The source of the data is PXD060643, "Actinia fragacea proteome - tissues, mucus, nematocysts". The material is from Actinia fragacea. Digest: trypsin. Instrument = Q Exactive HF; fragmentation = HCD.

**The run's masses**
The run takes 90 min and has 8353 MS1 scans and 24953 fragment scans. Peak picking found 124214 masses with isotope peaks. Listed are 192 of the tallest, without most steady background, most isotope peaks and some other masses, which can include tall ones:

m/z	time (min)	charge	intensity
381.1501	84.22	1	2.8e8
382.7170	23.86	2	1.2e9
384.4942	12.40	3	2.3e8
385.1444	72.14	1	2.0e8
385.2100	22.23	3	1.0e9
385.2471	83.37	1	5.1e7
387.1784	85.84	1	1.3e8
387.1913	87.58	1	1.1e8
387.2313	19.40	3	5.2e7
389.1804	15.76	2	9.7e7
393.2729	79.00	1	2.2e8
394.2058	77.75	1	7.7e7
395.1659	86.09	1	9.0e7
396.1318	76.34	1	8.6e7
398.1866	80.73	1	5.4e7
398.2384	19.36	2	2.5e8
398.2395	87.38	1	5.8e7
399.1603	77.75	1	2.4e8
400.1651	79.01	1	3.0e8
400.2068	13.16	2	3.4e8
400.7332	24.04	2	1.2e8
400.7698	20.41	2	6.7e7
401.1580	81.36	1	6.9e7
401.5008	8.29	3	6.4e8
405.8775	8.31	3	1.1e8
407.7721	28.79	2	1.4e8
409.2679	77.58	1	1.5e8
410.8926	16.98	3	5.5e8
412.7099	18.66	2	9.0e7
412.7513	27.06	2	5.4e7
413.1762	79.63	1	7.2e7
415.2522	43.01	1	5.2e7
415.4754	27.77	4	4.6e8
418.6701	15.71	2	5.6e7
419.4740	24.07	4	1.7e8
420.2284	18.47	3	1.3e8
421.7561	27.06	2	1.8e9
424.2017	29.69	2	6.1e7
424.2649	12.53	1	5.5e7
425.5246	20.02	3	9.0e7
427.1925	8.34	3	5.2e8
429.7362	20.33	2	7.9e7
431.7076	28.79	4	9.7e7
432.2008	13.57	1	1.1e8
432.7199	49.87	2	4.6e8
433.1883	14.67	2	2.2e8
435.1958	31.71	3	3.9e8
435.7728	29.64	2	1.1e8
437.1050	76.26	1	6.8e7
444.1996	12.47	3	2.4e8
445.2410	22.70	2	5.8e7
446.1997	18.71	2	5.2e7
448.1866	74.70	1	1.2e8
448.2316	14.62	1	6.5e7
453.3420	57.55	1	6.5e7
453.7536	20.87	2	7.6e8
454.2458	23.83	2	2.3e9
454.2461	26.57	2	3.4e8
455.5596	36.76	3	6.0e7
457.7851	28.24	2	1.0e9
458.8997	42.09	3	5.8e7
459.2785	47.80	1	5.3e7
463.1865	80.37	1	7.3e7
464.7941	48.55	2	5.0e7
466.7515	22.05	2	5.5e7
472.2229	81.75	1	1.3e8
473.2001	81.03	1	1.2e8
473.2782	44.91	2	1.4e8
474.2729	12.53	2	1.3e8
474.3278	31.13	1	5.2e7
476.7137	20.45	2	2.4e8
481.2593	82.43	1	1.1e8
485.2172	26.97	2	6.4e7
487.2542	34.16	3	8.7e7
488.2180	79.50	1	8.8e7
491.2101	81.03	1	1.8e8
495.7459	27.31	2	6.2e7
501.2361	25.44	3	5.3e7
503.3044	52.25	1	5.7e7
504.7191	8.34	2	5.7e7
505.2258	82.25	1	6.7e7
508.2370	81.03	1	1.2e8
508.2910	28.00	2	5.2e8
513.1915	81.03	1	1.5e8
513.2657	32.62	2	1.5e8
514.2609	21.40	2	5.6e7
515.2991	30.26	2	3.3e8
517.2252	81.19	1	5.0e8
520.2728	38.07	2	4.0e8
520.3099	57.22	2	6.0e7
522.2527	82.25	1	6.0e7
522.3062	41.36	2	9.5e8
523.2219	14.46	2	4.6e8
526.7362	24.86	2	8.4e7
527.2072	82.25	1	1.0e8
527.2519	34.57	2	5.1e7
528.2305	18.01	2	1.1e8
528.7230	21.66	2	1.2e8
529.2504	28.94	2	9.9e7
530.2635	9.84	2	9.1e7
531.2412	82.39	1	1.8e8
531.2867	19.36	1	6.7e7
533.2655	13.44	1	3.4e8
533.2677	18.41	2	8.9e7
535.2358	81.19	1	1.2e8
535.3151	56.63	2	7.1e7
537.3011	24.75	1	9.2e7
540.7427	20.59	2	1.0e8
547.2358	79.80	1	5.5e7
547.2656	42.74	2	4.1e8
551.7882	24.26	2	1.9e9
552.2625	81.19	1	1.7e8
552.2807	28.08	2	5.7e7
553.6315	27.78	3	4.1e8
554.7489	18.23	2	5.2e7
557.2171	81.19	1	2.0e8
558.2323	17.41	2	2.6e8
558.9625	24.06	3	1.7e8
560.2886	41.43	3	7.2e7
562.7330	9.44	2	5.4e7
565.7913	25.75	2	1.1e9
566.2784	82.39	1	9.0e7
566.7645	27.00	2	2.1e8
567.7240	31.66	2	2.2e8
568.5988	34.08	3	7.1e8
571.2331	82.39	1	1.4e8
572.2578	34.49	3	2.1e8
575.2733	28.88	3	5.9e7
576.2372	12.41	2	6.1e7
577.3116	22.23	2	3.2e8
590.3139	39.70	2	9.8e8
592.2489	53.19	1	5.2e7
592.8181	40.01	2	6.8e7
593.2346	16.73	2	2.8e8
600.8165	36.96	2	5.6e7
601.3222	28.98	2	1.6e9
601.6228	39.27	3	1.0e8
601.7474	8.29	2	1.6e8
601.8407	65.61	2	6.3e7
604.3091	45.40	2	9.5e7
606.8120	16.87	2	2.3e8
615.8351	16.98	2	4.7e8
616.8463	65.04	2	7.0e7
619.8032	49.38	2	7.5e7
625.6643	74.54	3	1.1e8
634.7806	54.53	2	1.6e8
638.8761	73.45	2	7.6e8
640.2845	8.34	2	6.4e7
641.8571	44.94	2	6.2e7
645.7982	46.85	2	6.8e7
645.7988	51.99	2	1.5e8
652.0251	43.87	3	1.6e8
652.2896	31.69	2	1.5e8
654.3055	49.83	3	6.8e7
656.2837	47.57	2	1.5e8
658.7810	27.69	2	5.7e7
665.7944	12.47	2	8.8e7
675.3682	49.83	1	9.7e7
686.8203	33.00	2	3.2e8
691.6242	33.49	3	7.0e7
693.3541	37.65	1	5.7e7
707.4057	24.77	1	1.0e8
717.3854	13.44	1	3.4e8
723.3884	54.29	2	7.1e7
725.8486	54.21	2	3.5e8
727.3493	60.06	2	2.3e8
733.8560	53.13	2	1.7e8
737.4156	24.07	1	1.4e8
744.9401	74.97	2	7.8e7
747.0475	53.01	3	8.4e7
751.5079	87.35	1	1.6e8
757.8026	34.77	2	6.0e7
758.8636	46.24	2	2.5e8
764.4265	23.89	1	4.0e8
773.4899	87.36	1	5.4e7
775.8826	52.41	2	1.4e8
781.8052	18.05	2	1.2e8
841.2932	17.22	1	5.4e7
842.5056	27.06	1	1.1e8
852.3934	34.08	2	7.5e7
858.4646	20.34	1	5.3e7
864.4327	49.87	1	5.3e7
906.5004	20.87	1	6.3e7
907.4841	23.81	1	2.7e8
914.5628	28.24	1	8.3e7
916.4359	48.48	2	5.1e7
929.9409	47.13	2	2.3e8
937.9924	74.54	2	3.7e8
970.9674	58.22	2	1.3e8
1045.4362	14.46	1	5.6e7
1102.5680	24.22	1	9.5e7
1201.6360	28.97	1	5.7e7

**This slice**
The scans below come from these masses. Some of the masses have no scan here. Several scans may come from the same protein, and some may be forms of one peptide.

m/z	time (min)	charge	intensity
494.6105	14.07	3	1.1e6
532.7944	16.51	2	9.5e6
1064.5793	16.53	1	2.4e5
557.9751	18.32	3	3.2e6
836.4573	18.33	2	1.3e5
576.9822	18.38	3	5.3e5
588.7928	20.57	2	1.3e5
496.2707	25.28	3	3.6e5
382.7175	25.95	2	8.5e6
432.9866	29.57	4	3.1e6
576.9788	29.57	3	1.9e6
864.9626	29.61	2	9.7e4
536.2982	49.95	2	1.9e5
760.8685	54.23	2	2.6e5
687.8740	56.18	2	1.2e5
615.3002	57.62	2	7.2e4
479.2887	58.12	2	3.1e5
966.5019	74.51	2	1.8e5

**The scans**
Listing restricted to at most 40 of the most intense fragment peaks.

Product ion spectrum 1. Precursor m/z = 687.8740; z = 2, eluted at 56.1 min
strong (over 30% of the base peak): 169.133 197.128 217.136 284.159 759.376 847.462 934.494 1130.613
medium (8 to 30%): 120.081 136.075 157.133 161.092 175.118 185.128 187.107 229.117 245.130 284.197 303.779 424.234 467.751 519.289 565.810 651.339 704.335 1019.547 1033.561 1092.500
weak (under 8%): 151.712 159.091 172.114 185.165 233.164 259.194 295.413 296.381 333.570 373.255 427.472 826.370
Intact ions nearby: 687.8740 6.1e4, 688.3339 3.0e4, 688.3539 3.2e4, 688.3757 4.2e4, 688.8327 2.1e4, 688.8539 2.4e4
Sequence: MLPVSPVYN[+0.9840]VVR
Match confidence: 98%
From: Nesprin-1-like (LOC116308019, A0A6P8J3K3, Actinia tenebrosa)
Fragment ions: 175.12 (y1) | 373.26 (y3) | 651.34 (y5) | 847.46 (y7) | 424.23 (y7(2+)) | 934.49 (y8) | 467.75 (y8(2+)) | 1033.56 (y9) | 1130.61 (y10) | 565.81 (y10(2+)) | 245.13 (b2) | 217.14 (a2) | 169.13 (PV-CO internal) | 187.11 (VS internal) | 197.13 (PV internal) | 284.16 (PVS internal) | 136.08 (Y immonium)

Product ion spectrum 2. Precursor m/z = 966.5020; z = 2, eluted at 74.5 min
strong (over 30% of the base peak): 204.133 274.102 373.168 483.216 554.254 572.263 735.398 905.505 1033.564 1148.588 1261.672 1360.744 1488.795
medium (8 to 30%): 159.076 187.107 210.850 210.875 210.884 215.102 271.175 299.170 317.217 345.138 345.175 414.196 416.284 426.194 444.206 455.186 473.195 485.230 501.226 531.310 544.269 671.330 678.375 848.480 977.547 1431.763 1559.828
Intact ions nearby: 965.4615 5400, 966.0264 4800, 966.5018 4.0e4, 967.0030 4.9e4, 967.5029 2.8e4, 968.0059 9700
Sequence: unassigned

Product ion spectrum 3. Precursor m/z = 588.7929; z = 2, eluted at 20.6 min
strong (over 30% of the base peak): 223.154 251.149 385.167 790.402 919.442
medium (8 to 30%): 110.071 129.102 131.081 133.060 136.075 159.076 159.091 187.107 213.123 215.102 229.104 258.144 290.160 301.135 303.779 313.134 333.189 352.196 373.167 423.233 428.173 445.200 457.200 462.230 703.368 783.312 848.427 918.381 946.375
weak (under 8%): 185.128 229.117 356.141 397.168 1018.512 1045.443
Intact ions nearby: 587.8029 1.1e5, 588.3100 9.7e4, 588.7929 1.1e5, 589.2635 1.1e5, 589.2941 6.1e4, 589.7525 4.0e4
Sequence: SAVESLQETGR
Match confidence: 99%
From: Nesprin-1-like (LOC116308019, A0A6P8J3K3, Actinia tenebrosa)
Fragment ions: 333.19 (y3) | 462.23 (y4) | 703.37 (y6) | 790.40 (y7) | 919.44 (y8) | 1018.51 (y9) | 159.08 (b2) | 258.14 (b3) | 445.20 (y4-NH3) | 131.08 (a2)

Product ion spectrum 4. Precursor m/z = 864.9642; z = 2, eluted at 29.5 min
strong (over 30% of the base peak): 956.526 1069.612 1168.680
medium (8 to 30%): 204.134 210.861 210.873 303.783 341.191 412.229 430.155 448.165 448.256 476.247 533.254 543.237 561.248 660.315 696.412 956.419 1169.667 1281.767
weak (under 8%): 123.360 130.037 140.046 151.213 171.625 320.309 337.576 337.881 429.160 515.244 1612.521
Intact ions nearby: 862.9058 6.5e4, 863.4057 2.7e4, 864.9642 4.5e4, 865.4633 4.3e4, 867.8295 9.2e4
Sequence: SGTSDIVLPHK[+57.0215]VPHGK
Match confidence: 25%
Alternative assignments: SGTSDIVLPH[+57.0215]KVPHGK, 10%; something else, 65%
From: a variant or close relative of DELTA-actitoxin-Afr1a (B9W5G6, Actinia fragacea), if the peptide is right
Fragment ions, taking the likeliest candidate: 204.13 (y2) | 341.19 (y3) | 956.53 (y8) | 1069.61 (y9) | 1168.68 (y10) | 1281.77 (y11) | 448.17 (b5) | 561.25 (b6) | 660.32 (b7) | 430.16 (b5-H2O) | 543.24 (b6-H2O) | 533.25 (a6)

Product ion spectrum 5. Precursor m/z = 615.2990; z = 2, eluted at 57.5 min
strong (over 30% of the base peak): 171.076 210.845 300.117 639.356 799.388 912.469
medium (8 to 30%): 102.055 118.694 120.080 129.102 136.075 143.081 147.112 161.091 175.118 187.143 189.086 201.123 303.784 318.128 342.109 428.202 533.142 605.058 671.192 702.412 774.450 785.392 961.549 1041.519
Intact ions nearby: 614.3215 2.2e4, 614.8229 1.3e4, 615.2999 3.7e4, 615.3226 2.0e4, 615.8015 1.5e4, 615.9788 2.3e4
Sequence: STEIC[+57.0215]GFFLR
Match confidence: 99%
From: Protein mono-ADP-ribosyltransferase PARP12-like (LOC116300153, A0A6P8I9U6, Actinia tenebrosa)
Fragment ions: 175.12 (y1) | 639.36 (y5) | 799.39 (y6) | 912.47 (y7) | 1041.52 (y8) | 189.09 (b2) | 318.13 (b3) | 171.08 (b2-H2O) | 300.12 (b3-H2O) | 161.09 (a2) | 102.06 (E immonium) | 120.08 (F immonium)

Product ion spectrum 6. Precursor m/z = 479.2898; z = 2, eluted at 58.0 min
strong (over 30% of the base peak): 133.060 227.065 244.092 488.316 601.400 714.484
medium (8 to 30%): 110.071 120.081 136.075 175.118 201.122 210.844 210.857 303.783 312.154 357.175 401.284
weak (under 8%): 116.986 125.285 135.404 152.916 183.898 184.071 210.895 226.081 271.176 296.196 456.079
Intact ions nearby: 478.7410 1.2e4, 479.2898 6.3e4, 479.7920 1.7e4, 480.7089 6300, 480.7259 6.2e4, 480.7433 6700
Sequence: DQLLSILR
Match confidence: 99%
From: Protein mono-ADP-ribosyltransferase PARP12-like (LOC116300153, A0A6P8I9U6, Actinia tenebrosa)
Fragment ions: 175.12 (y1) | 401.28 (y3) | 488.32 (y4) | 601.40 (y5) | 714.48 (y6) | 244.09 (b2) | 357.18 (b3) | 271.18 (y2-NH3) | 226.08 (b2-H2O) | 227.07 (b2-NH3) | 201.12 (LS internal)

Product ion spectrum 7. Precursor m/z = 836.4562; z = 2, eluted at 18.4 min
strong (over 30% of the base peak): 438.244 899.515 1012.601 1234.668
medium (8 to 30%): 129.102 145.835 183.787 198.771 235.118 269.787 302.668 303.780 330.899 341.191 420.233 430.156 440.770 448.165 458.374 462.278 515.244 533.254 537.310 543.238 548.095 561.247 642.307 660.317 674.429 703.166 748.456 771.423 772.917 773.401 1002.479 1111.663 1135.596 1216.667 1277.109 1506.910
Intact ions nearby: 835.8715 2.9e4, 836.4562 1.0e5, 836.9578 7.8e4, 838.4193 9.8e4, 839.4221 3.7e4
Sequence: SGTSDIVLPHKVPHGK
Match confidence: 90%
From: a variant or close relative of DELTA-actitoxin-Afr1a (B9W5G6, Actinia fragacea)
Fragment ions: 341.19 (y3) | 438.24 (y4) | 537.31 (y5) | 899.52 (y8) | 1012.60 (y9) | 1111.66 (y10) | 448.17 (b5) | 561.25 (b6) | 660.32 (b7) | 773.40 (b8) | 1135.60 (b11) | 1234.67 (b12) | 129.10 (y1-H2O) | 420.23 (y4-H2O) | 430.16 (b5-H2O) | 543.24 (b6-H2O) | 642.31 (b7-H2O) | 1216.67 (b12-H2O) | 533.25 (a6) | 235.12 (PH internal) | 462.28 (PHKV internal)

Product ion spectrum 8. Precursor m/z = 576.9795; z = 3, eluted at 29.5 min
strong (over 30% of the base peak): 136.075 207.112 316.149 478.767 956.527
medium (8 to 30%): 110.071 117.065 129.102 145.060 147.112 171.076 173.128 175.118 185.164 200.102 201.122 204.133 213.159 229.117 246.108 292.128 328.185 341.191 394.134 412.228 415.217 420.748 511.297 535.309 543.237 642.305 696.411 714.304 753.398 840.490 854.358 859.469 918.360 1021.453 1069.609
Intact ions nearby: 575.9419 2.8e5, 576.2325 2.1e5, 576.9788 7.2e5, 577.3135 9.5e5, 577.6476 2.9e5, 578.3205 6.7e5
Sequence: SGTSDIVLPHK[+57.0215]VPHGK
Match confidence: 25%
Alternative assignments: SGTSDIVLPH[+57.0215]KVPHGK, 10%; something else, 65%
From: a variant or close relative of DELTA-actitoxin-Afr1a (B9W5G6, Actinia fragacea), if the peptide is right
Fragment ions, taking the likeliest candidate: 147.11 (y1) | 204.13 (y2) | 341.19 (y3) | 956.53 (y8) | 478.77 (y8(2+)) | 1069.61 (y9) | 535.31 (y9(2+)) | 145.06 (b2) | 246.11 (b3) | 129.10 (y1-H2O) | 543.24 (b6-H2O) | 642.31 (b7-H2O) | 117.07 (a2) | 185.16 (IV-CO internal) | 201.12 (DI-CO internal) | 213.16 (IV internal) | 229.12 (DI internal) | 316.15 (SDI internal) | 328.19 (DIV internal) | 415.22 (SDIV internal) | 110.07 (H immonium)

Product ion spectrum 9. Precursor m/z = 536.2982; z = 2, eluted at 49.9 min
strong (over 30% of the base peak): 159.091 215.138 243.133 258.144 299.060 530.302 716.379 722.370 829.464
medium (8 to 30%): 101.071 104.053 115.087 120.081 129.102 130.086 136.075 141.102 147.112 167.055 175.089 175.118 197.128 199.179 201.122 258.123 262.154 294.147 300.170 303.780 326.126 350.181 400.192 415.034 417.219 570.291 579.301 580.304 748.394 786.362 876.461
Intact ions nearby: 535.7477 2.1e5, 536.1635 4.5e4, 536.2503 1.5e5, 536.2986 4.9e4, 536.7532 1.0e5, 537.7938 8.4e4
Sequence: ELIWLNQR
Match confidence: 99%
From: Nesprin-1-like (LOC116308019, A0A6P8J3K3, Actinia tenebrosa)
Fragment ions: 175.12 (y1) | 417.22 (y3) | 530.30 (y4) | 716.38 (y5) | 829.46 (y6) | 243.13 (b2) | 400.19 (y3-NH3) | 350.18 (y5-NH3(2+)) | 215.14 (a2) | 300.17 (IW internal) | 101.07 (Q immonium) | 159.09 (W immonium)

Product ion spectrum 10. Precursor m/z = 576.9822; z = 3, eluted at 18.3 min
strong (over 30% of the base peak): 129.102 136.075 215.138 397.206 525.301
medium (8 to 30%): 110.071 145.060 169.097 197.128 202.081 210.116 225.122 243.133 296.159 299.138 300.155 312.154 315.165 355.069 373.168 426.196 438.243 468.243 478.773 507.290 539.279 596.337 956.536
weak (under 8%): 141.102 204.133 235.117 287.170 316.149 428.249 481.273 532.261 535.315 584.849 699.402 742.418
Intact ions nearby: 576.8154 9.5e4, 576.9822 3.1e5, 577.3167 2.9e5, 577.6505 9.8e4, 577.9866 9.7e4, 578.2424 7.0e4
Sequence: SGTSDIVLPHK[+57.0215]VPHGK
Match confidence: 25%
Alternative assignments: SGTSDIVLPH[+57.0215]KVPHGK, 15%; something else, 60%
From: a variant or close relative of DELTA-actitoxin-Afr1a (B9W5G6, Actinia fragacea), if the peptide is right
Fragment ions, taking the likeliest candidate: 204.13 (y2) | 438.24 (y4) | 956.54 (y8) | 478.77 (y8(2+)) | 535.32 (y9(2+)) | 584.85 (y10(2+)) | 742.42 (y13(2+)) | 145.06 (b2) | 129.10 (y1-H2O) | 110.07 (H immonium)

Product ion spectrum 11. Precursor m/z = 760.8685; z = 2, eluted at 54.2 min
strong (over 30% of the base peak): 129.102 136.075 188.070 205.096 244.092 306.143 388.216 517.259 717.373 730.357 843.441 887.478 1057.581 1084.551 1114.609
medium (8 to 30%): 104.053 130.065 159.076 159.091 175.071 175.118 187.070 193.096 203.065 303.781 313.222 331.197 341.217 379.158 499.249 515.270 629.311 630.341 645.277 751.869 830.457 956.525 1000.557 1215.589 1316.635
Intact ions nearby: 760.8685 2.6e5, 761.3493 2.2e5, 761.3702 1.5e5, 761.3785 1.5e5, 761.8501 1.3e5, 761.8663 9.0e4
Sequence: KIAVGIDNESGMTW
Match confidence: 80%
Alternative assignments: something else, 20%
From: a variant or close relative of DELTA-actitoxin-Afr1a (B9W5G6, Actinia fragacea), if the peptide is right
Fragment ions: 205.10 (y1) | 306.14 (y2) | 313.22 (b3) | 1084.55 (b11) | 1215.59 (b12) | 1316.64 (b13) | 751.87 (precursor-H2O(2+)) | 341.22 (IAVG internal) | 104.05 (M immonium) | 159.09 (W immonium)

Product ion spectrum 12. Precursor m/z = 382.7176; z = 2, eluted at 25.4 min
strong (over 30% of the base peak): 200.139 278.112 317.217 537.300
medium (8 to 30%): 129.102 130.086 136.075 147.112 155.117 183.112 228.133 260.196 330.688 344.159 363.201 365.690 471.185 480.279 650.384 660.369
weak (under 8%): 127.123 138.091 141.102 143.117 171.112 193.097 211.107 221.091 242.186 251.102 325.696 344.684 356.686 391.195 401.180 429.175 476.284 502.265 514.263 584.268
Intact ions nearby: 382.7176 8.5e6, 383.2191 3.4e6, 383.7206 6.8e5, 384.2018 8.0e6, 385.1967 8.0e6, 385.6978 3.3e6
Sequence: NLGYGLK
Match confidence: 99%
From: a variant or close relative of DELTA-actitoxin-Afr1a (B9W5G6, Actinia fragacea)
Fragment ions: 147.11 (y1) | 260.20 (y2) | 317.22 (y3) | 480.28 (y4) | 537.30 (y5) | 650.38 (y6) | 325.70 (y6(2+)) | 228.13 (b2) | 129.10 (y1-H2O) | 130.09 (y1-NH3) | 242.19 (y2-H2O) | 211.11 (b2-NH3) | 200.14 (a2) | 143.12 (LG-CO internal) | 171.11 (LG internal) | 193.10 (GY-CO internal) | 221.09 (GY internal) | 278.11 (GYG internal) | 391.20 (LGYG internal) | 136.08 (Y immonium)

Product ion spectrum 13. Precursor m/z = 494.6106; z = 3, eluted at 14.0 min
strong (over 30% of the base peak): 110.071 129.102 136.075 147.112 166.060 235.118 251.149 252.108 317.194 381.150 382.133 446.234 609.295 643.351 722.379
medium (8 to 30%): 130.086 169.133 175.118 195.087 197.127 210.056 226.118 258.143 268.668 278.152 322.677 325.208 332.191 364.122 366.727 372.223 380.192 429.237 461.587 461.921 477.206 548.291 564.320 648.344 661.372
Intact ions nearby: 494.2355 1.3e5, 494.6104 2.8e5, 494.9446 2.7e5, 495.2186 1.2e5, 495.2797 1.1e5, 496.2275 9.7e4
Sequence: VPHGK[+57.0215]ALLYNGQK
Match confidence: 45%
Alternative assignments: VPH[+57.0215]GKALLYNGQK, 25%; something else, 30%
From: a variant or close relative of DELTA-actitoxin-Afr1a (B9W5G6, Actinia fragacea), if the peptide is right
Fragment ions, taking the likeliest candidate: 147.11 (y1) | 332.19 (y3) | 446.23 (y4) | 609.30 (y5) | 722.38 (y6) | 643.35 (y11(2+)) | 429.24 (y11(3+)) | 461.59 (y12(3+)) | 197.13 (b2) | 129.10 (y1-H2O) | 130.09 (y1-NH3) | 258.14 (y2-NH3) | 169.13 (a2) | 195.09 (HG internal) | 235.12 (PH internal) | 548.29 (PHGK[+57.0215]A internal) | 661.37 (PHGK[+57.0215]AL internal) | 110.07 (H immonium) | 136.08 (Y immonium) | 461.92 (y12(3+) iso1)

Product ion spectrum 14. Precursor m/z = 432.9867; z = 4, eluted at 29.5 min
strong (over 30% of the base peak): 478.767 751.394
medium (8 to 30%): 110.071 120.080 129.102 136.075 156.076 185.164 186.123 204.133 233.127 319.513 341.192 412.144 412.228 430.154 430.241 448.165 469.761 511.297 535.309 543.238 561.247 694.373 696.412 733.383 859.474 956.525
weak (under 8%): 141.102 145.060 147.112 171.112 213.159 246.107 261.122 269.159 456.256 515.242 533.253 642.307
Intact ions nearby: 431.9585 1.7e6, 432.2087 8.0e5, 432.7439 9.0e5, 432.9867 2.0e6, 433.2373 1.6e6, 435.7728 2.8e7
Sequence: SGTSDIVLPHK[+57.0215]VPHGK
Match confidence: 50%
Alternative assignments: SGTSDIVLPH[+57.0215]KVPHGK, 25%; something else, 25%
From: a variant or close relative of DELTA-actitoxin-Afr1a (B9W5G6, Actinia fragacea), if the peptide is right
Fragment ions, taking the likeliest candidate: 147.11 (y1) | 204.13 (y2) | 341.19 (y3) | 269.16 (y5(2+)) | 859.47 (y7) | 430.24 (y7(2+)) | 956.53 (y8) | 478.77 (y8(2+)) | 319.51 (y8(3+)) | 535.31 (y9(2+)) | 145.06 (b2) | 246.11 (b3) | 448.17 (b5) | 561.25 (b6) | 129.10 (y1-H2O) | 186.12 (y2-H2O) | 430.15 (b5-H2O) | 543.24 (b6-H2O) | 642.31 (b7-H2O) | 533.25 (a6) | 185.16 (IV-CO internal) | 213.16 (IV internal) | 110.07 (H immonium)

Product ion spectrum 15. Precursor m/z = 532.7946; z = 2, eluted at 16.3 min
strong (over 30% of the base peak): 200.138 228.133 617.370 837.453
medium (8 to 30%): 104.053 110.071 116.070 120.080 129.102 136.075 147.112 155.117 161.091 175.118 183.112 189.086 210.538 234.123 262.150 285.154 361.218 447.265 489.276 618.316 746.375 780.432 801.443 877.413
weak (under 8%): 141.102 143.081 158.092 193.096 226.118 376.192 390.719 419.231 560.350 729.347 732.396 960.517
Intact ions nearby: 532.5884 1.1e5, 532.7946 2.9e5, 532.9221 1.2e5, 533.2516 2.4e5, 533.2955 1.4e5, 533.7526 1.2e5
Against scan 12, the neutral mass is about 300.15 Da heavier. The peaks in common include scan 12's b2. Moved by the same mass: scan 12's y1 to 447.27 (y3 here), y2 to 560.35 (y4 here), y3 to 617.37 (y5 here), y4 to 780.43 (y6 here), y5 to 837.45 (y7 here).
Sequence: NLGYGLK[+57.0215]SR
Match confidence: 90%
From: a variant or close relative of DELTA-actitoxin-Afr1a (B9W5G6, Actinia fragacea)
Fragment ions: 175.12 (y1) | 262.15 (y2) | 447.27 (y3) | 560.35 (y4) | 617.37 (y5) | 780.43 (y6) | 390.72 (y6(2+)) | 837.45 (y7) | 419.23 (y7(2+)) | 228.13 (b2) | 285.15 (b3) | 618.32 (b6) | 158.09 (y1-NH3) | 200.14 (a2) | 136.08 (Y immonium)

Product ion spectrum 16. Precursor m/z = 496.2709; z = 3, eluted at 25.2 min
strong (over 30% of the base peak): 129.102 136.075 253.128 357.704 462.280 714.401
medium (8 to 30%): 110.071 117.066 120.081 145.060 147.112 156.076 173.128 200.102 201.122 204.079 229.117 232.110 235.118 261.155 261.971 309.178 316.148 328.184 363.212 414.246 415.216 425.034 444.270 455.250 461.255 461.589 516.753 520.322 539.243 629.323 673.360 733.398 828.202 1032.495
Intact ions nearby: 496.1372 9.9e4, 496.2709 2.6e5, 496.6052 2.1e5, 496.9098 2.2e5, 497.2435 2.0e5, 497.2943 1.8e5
Sequence: SGTSDIVLPHKVPH
Match confidence: 99%
From: a variant or close relative of DELTA-actitoxin-Afr1a (B9W5G6, Actinia fragacea)
Fragment ions: 156.08 (y1) | 253.13 (y2) | 309.18 (y5(2+)) | 714.40 (y6) | 357.70 (y6(2+)) | 414.25 (y7(2+)) | 520.32 (y9(2+)) | 145.06 (b2) | 235.12 (y2-H2O) | 462.28 (y4-H2O) | 117.07 (a2) | 316.15 (SDI internal) | 328.18 (DIV internal) | 363.21 (PHK internal) | 415.22 (SDIV internal) | 110.07 (H immonium)

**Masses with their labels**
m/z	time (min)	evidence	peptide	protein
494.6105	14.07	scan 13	VPHGK[+57.0215]ALLYNGQK (only a guess)	a variant or close relative of DELTA-actitoxin-Afr1a (B9W5G6), if the peptide is right
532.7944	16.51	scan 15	NLGYGLK[+57.0215]SR	a variant or close relative of DELTA-actitoxin-Afr1a (B9W5G6)
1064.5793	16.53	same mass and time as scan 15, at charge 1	NLGYGLK[+57.0215]SR	a variant or close relative of DELTA-actitoxin-Afr1a (B9W5G6)
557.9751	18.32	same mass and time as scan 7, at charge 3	SGTSDIVLPHKVPHGK	a variant or close relative of DELTA-actitoxin-Afr1a (B9W5G6)
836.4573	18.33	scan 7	SGTSDIVLPHKVPHGK	a variant or close relative of DELTA-actitoxin-Afr1a (B9W5G6)
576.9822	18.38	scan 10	SGTSDIVLPHK[+57.0215]VPHGK (only a guess)	a variant or close relative of DELTA-actitoxin-Afr1a (B9W5G6), if the peptide is right
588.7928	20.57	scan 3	SAVESLQETGR	Nesprin-1-like (A0A6P8J3K3)
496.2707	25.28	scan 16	SGTSDIVLPHKVPH	a variant or close relative of DELTA-actitoxin-Afr1a (B9W5G6)
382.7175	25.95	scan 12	NLGYGLK	a variant or close relative of DELTA-actitoxin-Afr1a (B9W5G6)
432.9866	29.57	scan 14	SGTSDIVLPHK[+57.0215]VPHGK (only a guess)	a variant or close relative of DELTA-actitoxin-Afr1a (B9W5G6), if the peptide is right
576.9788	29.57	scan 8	SGTSDIVLPHK[+57.0215]VPHGK (only a guess)	a variant or close relative of DELTA-actitoxin-Afr1a (B9W5G6), if the peptide is right
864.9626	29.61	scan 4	SGTSDIVLPHK[+57.0215]VPHGK (only a guess)	a variant or close relative of DELTA-actitoxin-Afr1a (B9W5G6), if the peptide is right
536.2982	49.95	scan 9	ELIWLNQR	Nesprin-1-like (A0A6P8J3K3)
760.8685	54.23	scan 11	KIAVGIDNESGMTW (uncertain)	a variant or close relative of DELTA-actitoxin-Afr1a (B9W5G6), if the peptide is right
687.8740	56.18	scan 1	MLPVSPVYN[+0.9840]VVR	Nesprin-1-like (A0A6P8J3K3)
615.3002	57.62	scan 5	STEIC[+57.0215]GFFLR	Protein mono-ADP-ribosyltransferase PARP12-like (A0A6P8I9U6)
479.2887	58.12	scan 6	DQLLSILR	Protein mono-ADP-ribosyltransferase PARP12-like (A0A6P8I9U6)
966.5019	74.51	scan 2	unlabelled	-

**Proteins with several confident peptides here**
- Scans 1, 3 and 9: 3 peptides of Nesprin-1-like (LOC116308019, A0A6P8J3K3, Actinia tenebrosa). These scans cover residues 729-736, 8696-8707 and 11029-11039 of its 13081 residues.
- Scans 5 and 6: 2 peptides of Protein mono-ADP-ribosyltransferase PARP12-like (LOC116300153, A0A6P8I9U6, Actinia tenebrosa). These scans cover residues 229-236 and 282-291 of its 703 residues.
- Scans 7, 12, 15 and 16: 4 peptides of DELTA-actitoxin-Afr1a (B9W5G6, Actinia fragacea) or of its close relatives. Scans 4, 8, 10, 11, 13 and 14 may belong here too.